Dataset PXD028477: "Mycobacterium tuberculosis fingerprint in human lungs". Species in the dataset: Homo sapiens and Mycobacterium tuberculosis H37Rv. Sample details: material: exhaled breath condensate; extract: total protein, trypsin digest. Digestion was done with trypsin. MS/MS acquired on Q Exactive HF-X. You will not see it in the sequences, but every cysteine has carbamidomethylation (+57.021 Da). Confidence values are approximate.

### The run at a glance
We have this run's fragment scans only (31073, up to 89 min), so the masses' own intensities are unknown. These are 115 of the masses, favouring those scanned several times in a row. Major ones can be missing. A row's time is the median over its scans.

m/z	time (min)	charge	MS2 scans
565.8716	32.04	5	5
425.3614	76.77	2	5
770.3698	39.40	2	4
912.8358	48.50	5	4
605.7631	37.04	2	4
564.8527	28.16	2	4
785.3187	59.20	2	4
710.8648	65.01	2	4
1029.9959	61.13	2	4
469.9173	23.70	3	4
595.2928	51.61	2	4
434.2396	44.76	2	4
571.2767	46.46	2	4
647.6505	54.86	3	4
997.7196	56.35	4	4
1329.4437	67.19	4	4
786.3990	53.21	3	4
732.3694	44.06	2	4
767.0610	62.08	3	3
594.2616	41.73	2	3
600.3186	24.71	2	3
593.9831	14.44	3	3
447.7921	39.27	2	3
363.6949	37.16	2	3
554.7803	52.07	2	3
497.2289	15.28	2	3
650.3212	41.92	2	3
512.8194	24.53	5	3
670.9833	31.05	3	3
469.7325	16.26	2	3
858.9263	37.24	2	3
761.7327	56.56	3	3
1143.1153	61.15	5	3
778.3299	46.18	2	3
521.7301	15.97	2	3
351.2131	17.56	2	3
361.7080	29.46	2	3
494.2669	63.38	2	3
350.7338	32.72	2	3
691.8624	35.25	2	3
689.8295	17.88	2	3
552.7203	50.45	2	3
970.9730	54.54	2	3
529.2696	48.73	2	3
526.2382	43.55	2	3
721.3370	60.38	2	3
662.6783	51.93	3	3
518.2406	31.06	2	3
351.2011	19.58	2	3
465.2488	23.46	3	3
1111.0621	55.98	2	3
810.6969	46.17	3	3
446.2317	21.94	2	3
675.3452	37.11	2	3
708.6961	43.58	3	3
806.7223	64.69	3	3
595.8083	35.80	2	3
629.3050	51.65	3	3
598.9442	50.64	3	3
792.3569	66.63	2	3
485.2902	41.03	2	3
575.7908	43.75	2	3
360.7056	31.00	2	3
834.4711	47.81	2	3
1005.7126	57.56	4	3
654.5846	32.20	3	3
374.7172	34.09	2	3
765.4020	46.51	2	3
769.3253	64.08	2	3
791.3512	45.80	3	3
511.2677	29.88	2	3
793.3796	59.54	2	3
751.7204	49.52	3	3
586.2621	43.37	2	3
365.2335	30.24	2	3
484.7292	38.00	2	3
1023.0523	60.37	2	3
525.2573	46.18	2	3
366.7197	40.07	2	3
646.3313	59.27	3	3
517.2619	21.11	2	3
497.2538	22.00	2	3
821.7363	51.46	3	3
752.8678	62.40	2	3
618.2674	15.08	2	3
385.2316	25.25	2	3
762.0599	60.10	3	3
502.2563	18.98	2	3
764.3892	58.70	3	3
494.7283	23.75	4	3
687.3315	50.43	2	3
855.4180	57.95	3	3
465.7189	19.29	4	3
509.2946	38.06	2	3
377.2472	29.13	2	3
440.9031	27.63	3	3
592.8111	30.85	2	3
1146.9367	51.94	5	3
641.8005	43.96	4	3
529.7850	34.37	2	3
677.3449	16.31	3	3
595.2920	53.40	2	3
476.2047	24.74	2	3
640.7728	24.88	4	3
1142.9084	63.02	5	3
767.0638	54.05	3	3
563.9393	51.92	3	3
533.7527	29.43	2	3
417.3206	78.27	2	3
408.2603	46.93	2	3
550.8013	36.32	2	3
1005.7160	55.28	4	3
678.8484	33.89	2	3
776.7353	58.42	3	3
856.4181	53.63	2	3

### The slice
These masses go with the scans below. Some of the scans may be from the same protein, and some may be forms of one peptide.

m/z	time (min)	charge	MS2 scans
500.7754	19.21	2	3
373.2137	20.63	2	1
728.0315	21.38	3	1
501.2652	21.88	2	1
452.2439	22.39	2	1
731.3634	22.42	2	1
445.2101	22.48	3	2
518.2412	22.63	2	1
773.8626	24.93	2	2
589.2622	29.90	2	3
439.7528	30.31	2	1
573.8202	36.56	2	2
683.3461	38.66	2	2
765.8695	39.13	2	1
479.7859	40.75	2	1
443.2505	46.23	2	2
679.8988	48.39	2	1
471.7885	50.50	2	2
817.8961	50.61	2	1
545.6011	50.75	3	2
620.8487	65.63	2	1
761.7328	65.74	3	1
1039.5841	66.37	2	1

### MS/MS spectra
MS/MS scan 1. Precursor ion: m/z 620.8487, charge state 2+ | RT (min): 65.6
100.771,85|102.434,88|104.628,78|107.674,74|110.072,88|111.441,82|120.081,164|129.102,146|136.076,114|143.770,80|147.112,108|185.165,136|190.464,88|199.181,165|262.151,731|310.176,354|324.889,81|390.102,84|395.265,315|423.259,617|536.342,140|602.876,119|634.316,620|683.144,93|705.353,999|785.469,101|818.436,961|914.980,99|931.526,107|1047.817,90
Peak identities:
262.151: y2 +SR
634.316: y6
705.353: y7 +A
818.436: y8 +L
931.526: y9 +I
310.176: b3 +Q[Ammonia-loss]VV
423.259: b4 +I
536.342: b5 +L
395.265: a4
Proposed peptides: {"Q[Ammonia-loss]VVILASGLDSR": "weak"}

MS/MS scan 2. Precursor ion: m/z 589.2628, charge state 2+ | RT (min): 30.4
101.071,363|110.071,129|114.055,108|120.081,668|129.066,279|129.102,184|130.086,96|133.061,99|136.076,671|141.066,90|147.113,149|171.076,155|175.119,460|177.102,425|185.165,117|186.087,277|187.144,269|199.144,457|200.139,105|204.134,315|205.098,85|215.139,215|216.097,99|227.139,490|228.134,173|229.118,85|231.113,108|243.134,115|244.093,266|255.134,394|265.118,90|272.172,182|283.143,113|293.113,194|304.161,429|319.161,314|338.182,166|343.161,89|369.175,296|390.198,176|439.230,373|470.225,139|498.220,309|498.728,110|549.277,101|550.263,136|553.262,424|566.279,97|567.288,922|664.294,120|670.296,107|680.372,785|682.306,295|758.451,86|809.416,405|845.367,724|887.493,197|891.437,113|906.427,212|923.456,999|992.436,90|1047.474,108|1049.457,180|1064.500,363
Peak identities:
147.113: y1 +K
204.134: y2 +G
319.161: y3 +D
390.198: y4 +A
553.262: y5 +Y
682.306: y6 +E
845.367: y7 +Y
992.436: y8 +F
1049.457: y9 +G
129.066: b2 +GA
186.087: b3 +G
129.102: y1-H2O
130.086: y1-NH3
664.294: y6-H2O
101.071: a2
244.093: ADG internal
120.081: immonium F
136.076: immonium Y
Proposed peptides: {"GAGFYEYADGK": "very strong"}

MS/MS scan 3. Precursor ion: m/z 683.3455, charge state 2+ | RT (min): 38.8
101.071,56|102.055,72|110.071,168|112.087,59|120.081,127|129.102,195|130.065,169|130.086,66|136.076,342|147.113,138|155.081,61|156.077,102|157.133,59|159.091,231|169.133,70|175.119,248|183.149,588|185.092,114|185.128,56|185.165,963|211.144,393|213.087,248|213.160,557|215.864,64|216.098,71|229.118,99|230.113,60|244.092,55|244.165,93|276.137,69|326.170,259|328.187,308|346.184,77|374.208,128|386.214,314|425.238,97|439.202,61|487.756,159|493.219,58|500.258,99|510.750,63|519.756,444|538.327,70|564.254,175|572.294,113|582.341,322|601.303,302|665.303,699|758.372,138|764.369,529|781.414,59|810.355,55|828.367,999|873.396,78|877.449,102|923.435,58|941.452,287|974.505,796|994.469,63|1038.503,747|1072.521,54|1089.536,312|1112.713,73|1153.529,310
Peak identities:
175.119: y1 +R
346.184: y3 +GN
493.219: y4 +M[Oxidation]
564.254: y5 +A
665.303: y6 +T
828.367: y7 +Y
941.452: y8 +L
1038.503: y9 +P
519.756: y9 2+
1153.529: y10 +D
213.160: b2 +VL
328.187: b3 +D
425.238: b4 +P
538.327: b5 +L
500.258: y5-CH4SO
601.303: y6-CH4SO
764.369: y7-CH4SO
810.355: y7-H2O
877.449: y8-CH4SO
923.435: y8-H2O
974.505: y9-CH4SO
487.756: y9-CH4SO 2+
510.750: y9-H2O 2+
1089.536: y10-CH4SO
185.165: a2
183.149: PL-CO internal
185.092: DP-CO internal
211.144: PL internal
213.087: DP internal
229.118: LD internal
326.170: LDP internal
374.208: PLY internal
112.087: immonium R-NH3
136.076: immonium Y
Proposed peptides: {"VLDPLYTAM[Oxidation]GNR": "very strong"}

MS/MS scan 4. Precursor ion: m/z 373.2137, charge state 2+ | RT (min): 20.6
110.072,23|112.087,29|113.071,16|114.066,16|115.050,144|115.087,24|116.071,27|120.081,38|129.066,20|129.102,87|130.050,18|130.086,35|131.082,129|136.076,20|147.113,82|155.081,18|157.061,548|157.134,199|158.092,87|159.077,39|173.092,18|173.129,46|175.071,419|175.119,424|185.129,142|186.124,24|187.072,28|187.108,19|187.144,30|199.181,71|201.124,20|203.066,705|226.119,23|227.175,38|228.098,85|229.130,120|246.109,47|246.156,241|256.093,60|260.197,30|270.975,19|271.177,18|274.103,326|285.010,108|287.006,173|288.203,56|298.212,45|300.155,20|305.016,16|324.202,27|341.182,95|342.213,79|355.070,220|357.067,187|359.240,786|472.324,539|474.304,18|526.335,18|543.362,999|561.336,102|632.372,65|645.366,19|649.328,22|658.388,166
Peak identities:
175.119: y1 +R
246.156: y2 +A
359.240: y3 +L
472.324: y4 +L
543.362: y5 +A
658.388: y6 +D
203.066: b2 +SD
274.103: b3 +A
158.092: y1-NH3
229.130: y2-NH3
342.213: y3-NH3
526.335: y5-NH3
256.093: b3-H2O
175.071: a2
246.109: a3
157.134: AL-CO internal
159.077: DA-CO internal
185.129: AL internal
187.072: DA internal
199.181: LL-CO internal
227.175: LL internal
298.212: ALL internal
300.155: DAL internal
112.087: immonium R-NH3
Proposed peptides: {"SDALLAR": "very strong"}

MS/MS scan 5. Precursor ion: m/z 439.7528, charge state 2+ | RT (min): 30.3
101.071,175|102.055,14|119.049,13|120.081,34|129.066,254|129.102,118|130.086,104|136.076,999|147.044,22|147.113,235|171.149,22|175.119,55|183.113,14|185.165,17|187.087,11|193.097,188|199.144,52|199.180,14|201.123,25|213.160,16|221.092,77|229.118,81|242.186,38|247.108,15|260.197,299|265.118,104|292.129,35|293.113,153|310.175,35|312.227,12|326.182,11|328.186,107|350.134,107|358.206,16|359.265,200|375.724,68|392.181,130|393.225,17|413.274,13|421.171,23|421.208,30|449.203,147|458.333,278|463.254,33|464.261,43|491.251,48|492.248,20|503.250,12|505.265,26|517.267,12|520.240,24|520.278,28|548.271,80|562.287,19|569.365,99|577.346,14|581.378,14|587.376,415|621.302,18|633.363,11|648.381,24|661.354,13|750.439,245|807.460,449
Peak identities:
147.113: y1 +K
260.197: y2 +L
359.265: y3 +V
458.333: y4 +V
587.376: y5 +E
750.439: y6 +Y
375.724: y6 2+
807.460: y7 +G
129.066: b2 +AG
292.129: b3 +Y
421.171: b4 +E
520.240: b5 +V
129.102: y1-H2O
130.086: y1-NH3
242.186: y2-H2O
569.365: y5-H2O
101.071: a2
492.248: a5
171.149: VV-CO internal
185.165: VL-CO internal
193.097: GY-CO internal
199.144: VV internal
201.123: EV-CO internal
213.160: VL internal
221.092: GY internal
229.118: EV internal
265.118: YE-CO internal
293.113: YE internal
310.175: EVV-H2O internal
312.227: VVL internal
328.186: EVV internal
350.134: GYE internal
392.181: YEV internal
449.203: GYEV internal
491.251: YEVV internal
102.055: immonium E
136.076: immonium Y
Proposed peptides: {"AGYEVVLK": "very strong"}

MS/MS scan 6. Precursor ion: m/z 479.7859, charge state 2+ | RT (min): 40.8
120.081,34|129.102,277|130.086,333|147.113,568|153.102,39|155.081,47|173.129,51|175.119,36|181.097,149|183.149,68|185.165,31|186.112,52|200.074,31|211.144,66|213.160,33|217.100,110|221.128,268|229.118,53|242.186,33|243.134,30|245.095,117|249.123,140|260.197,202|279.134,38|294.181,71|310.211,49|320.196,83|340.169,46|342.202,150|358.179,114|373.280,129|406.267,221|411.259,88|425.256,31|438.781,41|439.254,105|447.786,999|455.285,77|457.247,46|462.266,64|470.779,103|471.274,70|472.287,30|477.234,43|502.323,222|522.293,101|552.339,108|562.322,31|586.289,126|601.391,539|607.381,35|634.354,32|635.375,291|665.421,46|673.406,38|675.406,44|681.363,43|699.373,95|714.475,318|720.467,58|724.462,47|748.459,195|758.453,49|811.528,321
Peak identities:
147.113: y1 +K
260.197: y2 +I
373.280: y3 +I
502.323: y4 +E
601.391: y5 +V
714.475: y6 +L
811.528: y7 +P
406.267: y7 2+
245.095: b2 +M[Oxidation]P
358.179: b3 +L
457.247: b4 +V
586.289: b5 +E
699.373: b6 +I
129.102: y1-H2O
130.086: y1-NH3
242.186: y2-H2O
181.097: b2-CH4SO
294.181: b3-CH4SO
340.169: b3-H2O
522.293: b5-CH4SO
635.375: b6-CH4SO
681.363: b6-H2O
748.459: b7-CH4SO
217.100: a2
447.786: precursor-CH4SO 2+
470.779: precursor-H2O 2+
471.274: precursor-NH3 2+
183.149: PL-CO internal
185.165: LV-CO internal
211.144: PL internal
213.160: LV internal
229.118: VE internal
243.134: EI internal
310.211: PLV internal
342.202: LVE internal
439.254: PLVE internal
455.285: LVEI internal
552.339: PLVEI internal
665.421: PLVEII internal
Proposed peptides: {"M[Oxidation]PLVEIIK": "very strong"}

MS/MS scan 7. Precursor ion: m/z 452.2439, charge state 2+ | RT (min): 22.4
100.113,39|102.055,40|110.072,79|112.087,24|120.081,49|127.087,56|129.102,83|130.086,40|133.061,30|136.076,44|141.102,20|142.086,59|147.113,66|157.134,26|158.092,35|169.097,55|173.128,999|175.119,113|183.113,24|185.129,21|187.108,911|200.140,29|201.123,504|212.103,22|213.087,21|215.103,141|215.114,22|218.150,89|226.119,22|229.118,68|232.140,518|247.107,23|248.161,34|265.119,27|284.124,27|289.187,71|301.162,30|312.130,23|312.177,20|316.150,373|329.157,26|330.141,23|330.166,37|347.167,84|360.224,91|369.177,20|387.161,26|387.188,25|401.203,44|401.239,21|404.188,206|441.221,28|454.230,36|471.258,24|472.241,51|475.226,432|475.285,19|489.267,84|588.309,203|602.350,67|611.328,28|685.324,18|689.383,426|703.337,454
Peak identities:
147.113: y1 +K
218.150: y2 +A
289.187: y3 +A
360.224: y4 +A
489.267: y5 +E
602.350: y6 +L
689.383: y7 +S
215.103: b2 +DV
129.102: y1-H2O
130.086: y1-NH3
200.140: y2-H2O
201.123: y2-NH3
471.258: y5-H2O
472.241: y5-NH3
284.124: b3-H2O
187.108: a2
330.166: SLE internal
401.203: SLEA internal
102.055: immonium E
Proposed peptides: {"DVSLEAAAK": "very strong"}

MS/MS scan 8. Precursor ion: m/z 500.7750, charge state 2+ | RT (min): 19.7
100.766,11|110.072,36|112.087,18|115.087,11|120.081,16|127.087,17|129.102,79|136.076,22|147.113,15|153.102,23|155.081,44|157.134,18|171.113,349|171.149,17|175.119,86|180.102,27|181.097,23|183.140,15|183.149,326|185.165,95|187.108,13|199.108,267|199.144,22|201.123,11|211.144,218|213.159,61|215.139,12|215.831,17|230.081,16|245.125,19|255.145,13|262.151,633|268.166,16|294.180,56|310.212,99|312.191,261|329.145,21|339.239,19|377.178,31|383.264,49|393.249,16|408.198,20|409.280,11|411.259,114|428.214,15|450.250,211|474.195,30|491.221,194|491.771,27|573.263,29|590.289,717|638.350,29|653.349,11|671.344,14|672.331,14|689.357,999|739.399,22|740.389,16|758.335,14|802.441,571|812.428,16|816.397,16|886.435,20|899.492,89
Peak identities:
175.119: y1 +R
262.151: y2 +S
377.178: y3 +D
491.221: y4 +N
590.289: y5 +V
689.357: y6 +V
802.441: y7 +I
899.492: y8 +P
450.250: y8 2+
199.108: b2 +TP
312.191: b3 +I
411.259: b4 +V
739.399: b7 +VND
245.125: y2-NH3
474.195: y4-NH3
573.263: y5-NH3
671.344: y6-H2O
672.331: y6-NH3
181.097: b2-H2O
294.180: b3-H2O
393.249: b4-H2O
171.113: a2
383.264: a4
491.771: precursor-H2O 2+
171.149: VV-CO internal
183.149: PI-CO internal
185.165: IV-CO internal
199.144: VV internal
211.144: PI internal
213.159: IV internal
310.212: PIV internal
329.145: VND internal
409.280: PIVV internal
428.214: VVND internal
638.350: PIVVND internal
112.087: immonium R-NH3
Proposed peptides: {"TPIVVNDSR": "very strong"}

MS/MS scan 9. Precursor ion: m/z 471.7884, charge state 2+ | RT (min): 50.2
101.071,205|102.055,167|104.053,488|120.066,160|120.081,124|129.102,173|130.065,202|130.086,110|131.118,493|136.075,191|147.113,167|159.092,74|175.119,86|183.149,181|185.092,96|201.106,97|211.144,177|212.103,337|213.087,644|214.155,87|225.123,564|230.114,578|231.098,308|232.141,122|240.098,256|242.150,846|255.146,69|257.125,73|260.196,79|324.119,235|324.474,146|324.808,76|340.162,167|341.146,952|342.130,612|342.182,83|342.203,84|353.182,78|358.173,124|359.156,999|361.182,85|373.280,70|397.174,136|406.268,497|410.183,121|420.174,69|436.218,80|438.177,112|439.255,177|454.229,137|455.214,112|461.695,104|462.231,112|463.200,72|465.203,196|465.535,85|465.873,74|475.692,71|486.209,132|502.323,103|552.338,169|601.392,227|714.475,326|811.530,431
Relative to scan 6, this peptide measures about 16.00 Da lighter. The peaks in common include scan 6's y1, y2, y3, y4, y5, y6, y7 and y7 2+. Shifted by that mass: that scan's b3 to 342.182.
Peak identities:
147.113: y1 +K
260.196: y2 +I
373.280: y3 +I
502.323: y4 +E
601.392: y5 +V
714.475: y6 +L
811.530: y7 +P
406.268: y7 2+
342.182: b3 +MPL
129.102: y1-H2O
130.086: y1-NH3
201.106: a2
102.055: immonium E
104.053: immonium M
Proposed peptides: {"MPLVEIIK": "very strong"}

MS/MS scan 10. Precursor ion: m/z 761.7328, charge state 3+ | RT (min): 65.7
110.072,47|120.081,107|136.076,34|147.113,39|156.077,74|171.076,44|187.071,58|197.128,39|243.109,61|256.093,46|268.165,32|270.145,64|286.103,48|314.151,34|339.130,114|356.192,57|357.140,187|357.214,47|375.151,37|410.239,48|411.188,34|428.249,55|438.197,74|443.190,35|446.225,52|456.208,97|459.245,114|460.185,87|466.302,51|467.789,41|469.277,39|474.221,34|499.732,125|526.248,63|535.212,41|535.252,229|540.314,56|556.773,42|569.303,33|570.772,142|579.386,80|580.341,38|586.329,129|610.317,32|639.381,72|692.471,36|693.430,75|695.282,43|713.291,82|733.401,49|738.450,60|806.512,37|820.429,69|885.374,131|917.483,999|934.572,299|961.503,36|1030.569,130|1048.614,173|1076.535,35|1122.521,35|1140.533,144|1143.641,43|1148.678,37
Peak identities:
586.329: y5
733.401: y6 +F
820.429: y7 +S
917.483: y8 +P
459.245: y8 2+
1030.569: y9 +L
1143.641: y10 +I
460.185: b5
885.374: b10
1140.533: b13 +LAA
569.303: y5-NH3
713.291: b8-H2O
1076.535: b13-CH4SO
1122.521: b13-H2O
268.165: PGL internal
410.239: PGLAA internal
120.081: immonium F
Proposed peptides: {"M[Oxidation]PGGTPSSPGLAAILPSFPSNLR": "strong"}

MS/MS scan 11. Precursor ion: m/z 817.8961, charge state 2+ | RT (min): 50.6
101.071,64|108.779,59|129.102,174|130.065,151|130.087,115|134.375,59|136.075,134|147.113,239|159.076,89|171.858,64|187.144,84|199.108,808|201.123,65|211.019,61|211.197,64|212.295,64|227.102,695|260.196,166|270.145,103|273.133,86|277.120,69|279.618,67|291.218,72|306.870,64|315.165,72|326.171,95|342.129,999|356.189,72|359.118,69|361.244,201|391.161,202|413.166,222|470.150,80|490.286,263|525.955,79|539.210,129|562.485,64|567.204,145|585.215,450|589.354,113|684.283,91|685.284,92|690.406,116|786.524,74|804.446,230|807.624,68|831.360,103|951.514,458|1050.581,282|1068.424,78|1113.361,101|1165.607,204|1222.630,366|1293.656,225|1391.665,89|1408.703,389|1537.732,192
Peak identities:
147.113: y1 +K
260.196: y2 +I
361.244: y3 +T
490.286: y4 +E
589.354: y5 +V
690.406: y6 +T
804.446: y7 +N
951.514: y8 +F
1050.581: y9 +V
1165.607: y10 +D
1222.630: y11 +G
1293.656: y12 +A
1408.703: y13 +D
1537.732: y14 +E
227.102: b2 +PE
342.129: b3 +D
413.166: b4 +A
585.215: b6 +GD
684.283: b7 +V
129.102: y1-H2O
130.087: y1-NH3
1391.665: y13-NH3
567.204: b6-H2O
199.108: a2
201.123: TV internal
315.165: NTV internal
359.118: DAGD internal
Proposed peptides: {"PEDAGDVFNTVETIK": "very strong"}

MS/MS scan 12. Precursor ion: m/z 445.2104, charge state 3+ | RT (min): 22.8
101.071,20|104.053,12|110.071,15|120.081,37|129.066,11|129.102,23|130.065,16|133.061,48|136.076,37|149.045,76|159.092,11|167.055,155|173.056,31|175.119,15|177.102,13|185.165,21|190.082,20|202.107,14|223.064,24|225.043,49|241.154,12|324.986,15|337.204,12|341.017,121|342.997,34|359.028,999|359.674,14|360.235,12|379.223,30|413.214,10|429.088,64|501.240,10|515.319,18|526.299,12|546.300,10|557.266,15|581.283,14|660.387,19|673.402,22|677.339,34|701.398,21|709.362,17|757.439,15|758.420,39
Relative to scan 2, this peptide measures about 156.10 Da heavier. The peaks in common include scan 2's b2. Shifted by that mass: that scan's y2 to 360.235 (y3 here), y4 to 546.300 (y5 here), y5 to 709.362 (y6 here).
Peak identities:
175.119: y1 +R
360.235: y3 +GK
546.300: y5 +AD
709.362: y6 +Y
501.240: y8 2+ +YE
129.066: b2 +GA
101.071: a2
120.081: immonium F
136.076: immonium Y
Proposed peptides: {"GAGFYEYADGKR": "strong"}

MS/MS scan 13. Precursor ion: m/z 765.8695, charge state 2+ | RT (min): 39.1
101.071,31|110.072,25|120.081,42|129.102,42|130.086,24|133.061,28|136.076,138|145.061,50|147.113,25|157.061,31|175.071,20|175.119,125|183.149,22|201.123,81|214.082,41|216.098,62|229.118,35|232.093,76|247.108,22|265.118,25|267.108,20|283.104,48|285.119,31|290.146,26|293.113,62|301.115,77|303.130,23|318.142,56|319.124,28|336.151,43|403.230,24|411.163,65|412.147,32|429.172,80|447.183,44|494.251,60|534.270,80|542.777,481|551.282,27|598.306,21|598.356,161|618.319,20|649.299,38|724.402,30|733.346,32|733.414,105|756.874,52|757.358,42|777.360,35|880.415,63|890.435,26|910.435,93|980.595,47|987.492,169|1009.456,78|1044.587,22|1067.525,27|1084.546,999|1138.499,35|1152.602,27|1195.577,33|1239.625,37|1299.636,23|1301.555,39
Peak identities:
175.119: y1 +R
290.146: y2 +D
403.230: y3 +I
534.270: y4 +M
649.299: y5 +D
777.360: y6 +Q
890.435: y7 +L
987.492: y8 +P
494.251: y8 2+
1084.546: y9 +P
542.777: y9 2+
1299.636: y11 +SQ
145.061: b2 +SG
232.093: b3 +S
319.124: b4 +S
447.183: b5 +Q
1067.525: y9-NH3
1195.577: y10-NH3
214.082: b3-H2O
301.115: b4-H2O
429.172: b5-H2O
757.358: precursor-NH3 2+
157.061: SS-H2O internal
175.071: SS internal
201.123: ID-CO internal
216.098: SQ internal
229.118: ID internal
285.119: SSQ-H2O internal
303.130: SSQ internal
551.282: PPLQD internal
101.071: immonium Q
Proposed peptides: {"SGSSQPPLQDMIDR": "strong"}

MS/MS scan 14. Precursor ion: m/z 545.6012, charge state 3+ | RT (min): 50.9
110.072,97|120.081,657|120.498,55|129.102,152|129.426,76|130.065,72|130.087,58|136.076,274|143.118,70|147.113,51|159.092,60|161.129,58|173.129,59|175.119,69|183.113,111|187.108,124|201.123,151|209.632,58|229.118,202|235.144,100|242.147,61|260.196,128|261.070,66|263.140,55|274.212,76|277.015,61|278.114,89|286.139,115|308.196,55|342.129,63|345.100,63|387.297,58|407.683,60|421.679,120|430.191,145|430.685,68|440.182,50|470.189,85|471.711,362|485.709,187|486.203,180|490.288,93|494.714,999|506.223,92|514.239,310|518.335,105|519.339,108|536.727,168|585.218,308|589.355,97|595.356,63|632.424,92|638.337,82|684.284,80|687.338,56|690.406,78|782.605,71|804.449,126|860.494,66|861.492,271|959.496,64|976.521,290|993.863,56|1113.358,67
Same neutral mass as scan 11, at another charge and at about the same time. The peaks in common include that scan's b6, b7, y1, y2, y4, y5, y6 and y7.
Peak identities:
147.113: y1 +K
260.196: y2 +I
490.288: y4 +ET
589.355: y5 +V
690.406: y6 +T
804.449: y7 +N
342.129: b3 +PED
470.189: b5 +AG
585.218: b6 +D
684.284: b7 +V
129.102: y1-H2O
130.087: y1-NH3
638.337: y12-H2O 2+
120.081: immonium F
Proposed peptides: {"PEDAGDVFNTVETIK": "very strong"}

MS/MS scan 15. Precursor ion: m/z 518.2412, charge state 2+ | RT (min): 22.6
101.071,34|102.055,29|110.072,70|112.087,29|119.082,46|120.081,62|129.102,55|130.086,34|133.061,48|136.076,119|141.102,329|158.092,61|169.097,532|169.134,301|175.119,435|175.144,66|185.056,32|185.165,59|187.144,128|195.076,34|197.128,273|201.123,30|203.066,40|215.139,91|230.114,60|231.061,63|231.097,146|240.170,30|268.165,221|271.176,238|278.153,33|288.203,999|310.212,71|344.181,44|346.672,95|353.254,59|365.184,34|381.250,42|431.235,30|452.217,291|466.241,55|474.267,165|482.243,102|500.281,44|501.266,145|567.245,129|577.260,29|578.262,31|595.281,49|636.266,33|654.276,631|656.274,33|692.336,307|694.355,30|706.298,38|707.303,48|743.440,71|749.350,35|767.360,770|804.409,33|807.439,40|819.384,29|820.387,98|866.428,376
Peak identities:
175.119: y1 +R
466.241: y3 +QY
595.281: y4 +E
692.336: y5 +P
346.672: y5 2+
231.061: b2 +DD
158.092: y1-NH3
578.262: y4-NH3
452.217: y7-NH3 2+
203.066: a2
101.071: immonium Q
102.055: immonium E
112.087: immonium R-NH3
136.076: immonium Y
Proposed peptides: {"DDLPEQYR": "moderate"}

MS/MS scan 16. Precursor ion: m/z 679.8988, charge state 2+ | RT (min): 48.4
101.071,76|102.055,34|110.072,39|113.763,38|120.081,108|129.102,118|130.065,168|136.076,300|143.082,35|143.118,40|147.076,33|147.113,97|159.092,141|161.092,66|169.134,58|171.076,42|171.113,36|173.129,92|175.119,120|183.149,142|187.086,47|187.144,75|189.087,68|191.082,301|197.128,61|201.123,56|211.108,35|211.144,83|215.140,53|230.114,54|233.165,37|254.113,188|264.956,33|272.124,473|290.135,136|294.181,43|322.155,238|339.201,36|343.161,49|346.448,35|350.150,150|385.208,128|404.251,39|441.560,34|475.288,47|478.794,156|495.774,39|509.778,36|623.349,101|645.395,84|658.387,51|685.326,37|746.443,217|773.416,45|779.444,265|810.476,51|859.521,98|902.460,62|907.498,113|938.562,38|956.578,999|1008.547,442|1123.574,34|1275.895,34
Peak identities:
147.113: y1 +K
404.251: y4 +TGV
475.288: y5 +A
645.395: y7 +GL
746.443: y8 +T
859.521: y9 +I
956.578: y10 +P
478.794: y10 2+
189.087: b2 +TS
290.135: b3 +T
129.102: y1-H2O
938.562: y10-H2O
171.076: b2-H2O
272.124: b3-H2O
385.208: b4-H2O
161.092: a2
230.114: ATG internal
Proposed peptides: {"TSTLPITGLATGVK": "very strong"}

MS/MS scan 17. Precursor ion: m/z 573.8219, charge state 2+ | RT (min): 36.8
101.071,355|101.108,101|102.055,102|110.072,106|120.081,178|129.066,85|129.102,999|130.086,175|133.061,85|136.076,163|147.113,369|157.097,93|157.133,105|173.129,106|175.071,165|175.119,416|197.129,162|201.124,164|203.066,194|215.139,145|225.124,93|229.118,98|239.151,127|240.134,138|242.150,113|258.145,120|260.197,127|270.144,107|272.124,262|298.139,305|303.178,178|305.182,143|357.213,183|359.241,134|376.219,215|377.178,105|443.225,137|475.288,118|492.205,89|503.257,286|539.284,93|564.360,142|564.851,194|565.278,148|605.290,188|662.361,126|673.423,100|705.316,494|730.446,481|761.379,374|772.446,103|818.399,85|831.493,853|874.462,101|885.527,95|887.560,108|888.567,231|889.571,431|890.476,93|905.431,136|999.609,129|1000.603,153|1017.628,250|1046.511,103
Peak identities:
147.113: y1 +K
305.182: y3 +SA
376.219: y4 +A
475.288: y5 +V
673.423: y7 +VV
730.446: y8 +G
831.493: y9 +T
203.066: b2 +DS
129.102: y1-H2O
130.086: y1-NH3
201.124: y2-NH3
357.213: y8-NH3 2+
298.139: b3-H2O
175.071: a2
240.134: TGV-H2O internal
258.145: TGV internal
101.108: immonium K
Proposed peptides: {"DSITGVVVASAK": "very strong"}
Another precursor seems to contribute: QISNLQQSISDAEQR, 3+, precursor 572.96. Ions: y1 175.119, b2 242.150, y2 303.178, b4 443.225, y4 503.257, y6 705.316, y7 818.399, y8 905.431

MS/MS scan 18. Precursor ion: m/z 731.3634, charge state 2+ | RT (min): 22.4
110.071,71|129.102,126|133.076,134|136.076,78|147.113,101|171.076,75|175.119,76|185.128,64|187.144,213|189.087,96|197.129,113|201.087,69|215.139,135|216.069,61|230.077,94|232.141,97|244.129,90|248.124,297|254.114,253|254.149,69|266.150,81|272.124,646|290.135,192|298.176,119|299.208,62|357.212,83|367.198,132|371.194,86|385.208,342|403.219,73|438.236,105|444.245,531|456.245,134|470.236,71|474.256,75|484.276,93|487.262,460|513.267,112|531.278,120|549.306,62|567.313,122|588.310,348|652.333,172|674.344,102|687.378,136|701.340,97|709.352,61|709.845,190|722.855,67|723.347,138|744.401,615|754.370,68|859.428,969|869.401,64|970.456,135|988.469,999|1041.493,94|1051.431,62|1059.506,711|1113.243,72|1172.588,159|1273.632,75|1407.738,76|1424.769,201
Peak identities:
175.119: y1 +R
232.141: y2 +G
487.262: y5 +PSA
588.310: y6 +T
687.378: y7 +V
744.401: y8 +G
859.428: y9 +N[Deamidated]
988.469: y10 +E
1059.506: y11 +A
1172.588: y12 +L
1273.632: y13 +T
189.087: b2 +ST
290.135: b3 +T
403.219: b4 +L
474.256: b5 +A
470.236: y5-NH3
970.456: y10-H2O
1041.493: y11-H2O
171.076: b2-H2O
272.124: b3-H2O
385.208: b4-H2O
456.245: b5-H2O
722.855: precursor-NH3 2+
185.128: LA internal
187.144: TL-CO internal
197.129: TL-H2O internal
201.087: AE internal
215.139: TL internal
298.176: VTP internal
Proposed peptides: {"STTLAEN[Deamidated]GVTPSAGR": "very strong"}

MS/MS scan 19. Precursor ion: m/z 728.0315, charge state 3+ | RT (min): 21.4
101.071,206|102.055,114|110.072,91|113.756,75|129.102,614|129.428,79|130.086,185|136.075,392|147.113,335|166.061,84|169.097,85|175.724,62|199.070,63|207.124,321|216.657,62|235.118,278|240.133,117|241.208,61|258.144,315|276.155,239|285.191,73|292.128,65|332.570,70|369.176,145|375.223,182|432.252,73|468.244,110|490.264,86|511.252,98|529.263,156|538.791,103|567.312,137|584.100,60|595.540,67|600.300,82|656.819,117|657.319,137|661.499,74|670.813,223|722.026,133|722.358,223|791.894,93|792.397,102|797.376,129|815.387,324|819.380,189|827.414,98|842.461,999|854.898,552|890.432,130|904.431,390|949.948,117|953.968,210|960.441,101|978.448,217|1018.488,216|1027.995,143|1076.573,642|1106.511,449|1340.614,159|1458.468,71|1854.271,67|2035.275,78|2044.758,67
Peak identities:
147.113: y1 +K
276.155: y2 +E
375.223: y3 +V
842.461: y8
490.264: y9 2+ +H
1076.573: y10 +P
538.791: y10 2+
791.894: y15 2+
827.414: y16 2+ +A
285.191: b3 +KGV
529.263: b5 +ED
600.300: b6 +A
657.319: b7 +G
815.387: b9 +GT
978.448: b10 +Y
1106.511: b11 +Q
1340.614: b13 +PH
670.813: b13 2+
819.380: b16 2+ +PAE
854.898: b17 2+ +A
904.431: b18 2+ +V
953.968: b19 2+ +V
1018.488: b20 2+ +E
129.102: y1-H2O
130.086: y1-NH3
258.144: y2-H2O
169.097: b2-NH3
511.252: b5-H2O
797.376: b9-H2O
960.441: b10-H2O
722.026: precursor-H2O 3+
722.358: precursor-NH3 3+
207.124: PH-CO internal
235.118: PH internal
292.128: YQ internal
369.176: PAEA internal
468.244: PAEAV internal
567.312: PAEAVV internal
101.071: immonium Q
102.055: immonium E
110.072: immonium H
136.075: immonium Y
792.397: y15 2+ iso1
Proposed peptides: {"KGVEDAGGTYQPHPAEAVVEK": "very strong"}

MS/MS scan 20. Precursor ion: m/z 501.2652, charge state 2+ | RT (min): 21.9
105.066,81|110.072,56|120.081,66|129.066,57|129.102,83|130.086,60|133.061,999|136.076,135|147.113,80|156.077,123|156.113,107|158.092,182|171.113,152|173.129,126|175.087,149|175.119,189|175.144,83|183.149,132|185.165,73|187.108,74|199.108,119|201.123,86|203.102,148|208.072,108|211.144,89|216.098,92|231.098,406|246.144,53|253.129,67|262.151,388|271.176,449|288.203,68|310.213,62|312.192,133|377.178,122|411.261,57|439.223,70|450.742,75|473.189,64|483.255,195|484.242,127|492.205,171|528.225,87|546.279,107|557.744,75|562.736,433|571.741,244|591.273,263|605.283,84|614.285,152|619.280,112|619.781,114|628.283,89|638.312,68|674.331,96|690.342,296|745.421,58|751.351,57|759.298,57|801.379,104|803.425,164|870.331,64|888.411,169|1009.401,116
Relative to scan 8, this peptide measures about 0.98 Da heavier. The peaks in common include that scan's b2, b3, b4, y1, y2 and y3. Shifted by that mass, divided by the ion's charge: scan 8's y4 to 492.205, y5 to 591.273, y6 to 690.342, y7 to 803.425, y8 2+ to 450.742.
Peak identities:
175.119: y1 +R
262.151: y2 +S
377.178: y3 +D
492.205: y4 +N[Deamidated]
591.273: y5 +V
690.342: y6 +V
803.425: y7 +I
450.742: y8 2+ +P
199.108: b2 +TP
312.192: b3 +I
411.261: b4 +V
158.092: y1-NH3
171.113: a2
310.213: PIV internal
Proposed peptides: {"TPIVVN[Deamidated]DSR": "very strong"}

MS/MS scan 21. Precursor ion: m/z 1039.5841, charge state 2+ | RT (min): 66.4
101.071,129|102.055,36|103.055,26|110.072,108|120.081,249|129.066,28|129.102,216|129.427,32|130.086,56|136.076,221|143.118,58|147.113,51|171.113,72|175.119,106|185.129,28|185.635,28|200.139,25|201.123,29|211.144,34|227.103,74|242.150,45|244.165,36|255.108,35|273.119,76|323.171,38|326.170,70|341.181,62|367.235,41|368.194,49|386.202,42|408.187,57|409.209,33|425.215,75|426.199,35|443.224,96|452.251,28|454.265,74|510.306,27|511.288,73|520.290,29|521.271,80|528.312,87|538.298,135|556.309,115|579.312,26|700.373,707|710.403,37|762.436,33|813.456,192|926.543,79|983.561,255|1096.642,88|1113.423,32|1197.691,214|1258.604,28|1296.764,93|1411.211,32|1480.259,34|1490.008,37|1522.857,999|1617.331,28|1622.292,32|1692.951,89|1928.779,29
Peak identities:
175.119: y1 +R
700.373: y8
813.456: y9 +L
926.543: y10 +L
983.561: y11 +G
1096.642: y12 +L
1197.691: y13 +T
1296.764: y14 +V
1522.857: y16 +PE
1692.951: y18 +GL
273.119: b3 +GSQ
386.202: b4 +L
443.224: b5 +G
556.309: b6 +L
255.108: b3-H2O
368.194: b4-H2O
425.215: b5-H2O
426.199: b5-NH3
538.298: b6-H2O
528.312: a6
143.118: LG-CO internal
171.113: LG internal
201.123: VT internal
211.144: LP internal
227.103: PE internal
242.150: QL internal
326.170: PEV internal
101.071: immonium Q
102.055: immonium E
Proposed peptides: {"GSQLGLPEVTLGLLPGGGGVTR": "very strong"}

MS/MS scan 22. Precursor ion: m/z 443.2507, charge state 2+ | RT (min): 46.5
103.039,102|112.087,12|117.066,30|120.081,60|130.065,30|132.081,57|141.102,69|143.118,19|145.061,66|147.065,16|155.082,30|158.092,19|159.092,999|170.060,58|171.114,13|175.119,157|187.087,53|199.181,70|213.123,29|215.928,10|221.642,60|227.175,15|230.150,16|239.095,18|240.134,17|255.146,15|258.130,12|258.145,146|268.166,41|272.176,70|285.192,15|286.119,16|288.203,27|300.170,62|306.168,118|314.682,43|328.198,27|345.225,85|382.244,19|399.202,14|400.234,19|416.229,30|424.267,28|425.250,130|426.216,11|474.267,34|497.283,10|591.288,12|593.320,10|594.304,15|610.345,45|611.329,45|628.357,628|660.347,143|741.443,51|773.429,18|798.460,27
Peak identities:
175.119: y1 +R
288.203: y2 +L
345.225: y3 +G
221.642: y4 2+ +P
628.357: y5 +W
314.682: y5 2+
741.443: y6 +L
798.460: y7 +G
145.061: b2 +SG
258.145: b3 +L
158.092: y1-NH3
328.198: y3-NH3
424.267: y4-H2O
425.250: y4-NH3
611.329: y5-NH3
306.168: y5-NH3 2+
240.134: b3-H2O
426.216: b4-H2O
117.066: a2
230.150: a3
143.118: GL-CO internal
155.082: PG internal
171.114: GL internal
268.166: PGL internal
272.176: LW-CO internal
300.170: LW internal
112.087: immonium R-NH3
159.092: immonium W
Proposed peptides: {"SGLWPGLR": "very strong"}

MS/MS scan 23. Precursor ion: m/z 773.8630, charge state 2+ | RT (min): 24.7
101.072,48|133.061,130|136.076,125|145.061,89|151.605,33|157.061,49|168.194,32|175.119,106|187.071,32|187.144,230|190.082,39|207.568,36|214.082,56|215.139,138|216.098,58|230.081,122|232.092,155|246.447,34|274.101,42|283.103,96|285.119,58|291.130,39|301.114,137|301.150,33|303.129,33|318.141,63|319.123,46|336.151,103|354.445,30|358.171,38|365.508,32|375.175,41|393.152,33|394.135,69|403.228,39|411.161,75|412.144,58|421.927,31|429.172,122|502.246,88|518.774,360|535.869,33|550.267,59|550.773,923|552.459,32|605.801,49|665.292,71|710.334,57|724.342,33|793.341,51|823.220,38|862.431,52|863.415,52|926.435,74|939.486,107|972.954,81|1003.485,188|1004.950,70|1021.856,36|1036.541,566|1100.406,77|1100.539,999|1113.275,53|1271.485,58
Relative to scan 13, this peptide measures about 15.99 Da heavier. Recurring here: that scan's b2, b3, b4, y1 and y3. Moved by the same mass, divided by the ion's charge: that scan's y4 to 550.267, y5 to 665.292, y6 to 793.341, y8 to 1003.485, y8 2+ to 502.246.
Peak identities:
175.119: y1 +R
403.228: y3 +ID
550.267: y4 +M[Oxidation]
665.292: y5 +D
793.341: y6 +Q
1003.485: y8 +PL
502.246: y8 2+
1100.539: y9 +P
550.773: y9 2+
145.061: b2 +SG
232.092: b3 +S
319.123: b4 +S
939.486: y8-CH4SO
1036.541: y9-CH4SO
518.774: y9-CH4SO 2+
605.801: y10-H2O 2+
214.082: b3-H2O
301.114: b4-H2O
429.172: b5-H2O
291.130: a4
216.098: SQ internal
285.119: SSQ-H2O internal
303.129: SSQ internal
101.072: immonium Q
Proposed peptides: {"SGSSQPPLQDM[Oxidation]IDR": "very strong"}

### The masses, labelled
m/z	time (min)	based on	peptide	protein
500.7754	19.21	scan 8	TPIVVNDSR	fadB
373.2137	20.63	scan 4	SDALLAR	fadB
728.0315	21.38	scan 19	KGVEDAGGTYQPHPAEAVVEK	fadB
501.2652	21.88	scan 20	TPIVVN[Deamidated]DSR	fadB
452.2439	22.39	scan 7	DVSLEAAAK	fadB
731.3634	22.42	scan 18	STTLAEN[Deamidated]GVTPSAGR	Rv0146
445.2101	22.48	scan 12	GAGFYEYADGKR	fadB
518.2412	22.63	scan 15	DDLPEQYR (uncertain)	Rv2466c, if the peptide is right
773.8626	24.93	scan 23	SGSSQPPLQDM[Oxidation]IDR	fadB
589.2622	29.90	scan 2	GAGFYEYADGK	fadB
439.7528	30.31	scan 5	AGYEVVLK	fadB
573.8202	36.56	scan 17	DSITGVVVASAK	fadB
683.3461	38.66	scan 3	VLDPLYTAM[Oxidation]GNR	Rv2466c
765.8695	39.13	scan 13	SGSSQPPLQDMIDR	fadB
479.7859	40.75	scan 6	M[Oxidation]PLVEIIK	fadB
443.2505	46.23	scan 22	SGLWPGLR	fadB
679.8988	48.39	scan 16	TSTLPITGLATGVK	fadB
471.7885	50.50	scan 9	MPLVEIIK	fadB
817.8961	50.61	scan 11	PEDAGDVFNTVETIK	fadB
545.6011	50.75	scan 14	PEDAGDVFNTVETIK	fadB
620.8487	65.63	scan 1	Q[Ammonia-loss]VVILASGLDSR (only a guess)	Rv0146 (or a close relative), if the peptide is right
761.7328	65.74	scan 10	M[Oxidation]PGGTPSSPGLAAILPSFPSNLR	fadB
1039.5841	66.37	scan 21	GSQLGLPEVTLGLLPGGGGVTR	fadB

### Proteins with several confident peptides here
- Scans 2, 4, 5, 6, 7, 8, 9, 10, 11, 12, 13, 14, 16, 17, 19, 20, 21, 22 and 23: 15 peptides of Probable fatty oxidation protein FadB (fadB, O53872, Mycobacterium tuberculosis). These scans cover residues 50-61, 78-92, 134-155, 228-250, 347-363, 386-392, 440-453, 470-477, 499-507, 569-589, 601-620 and 625-638 of its 720 residues.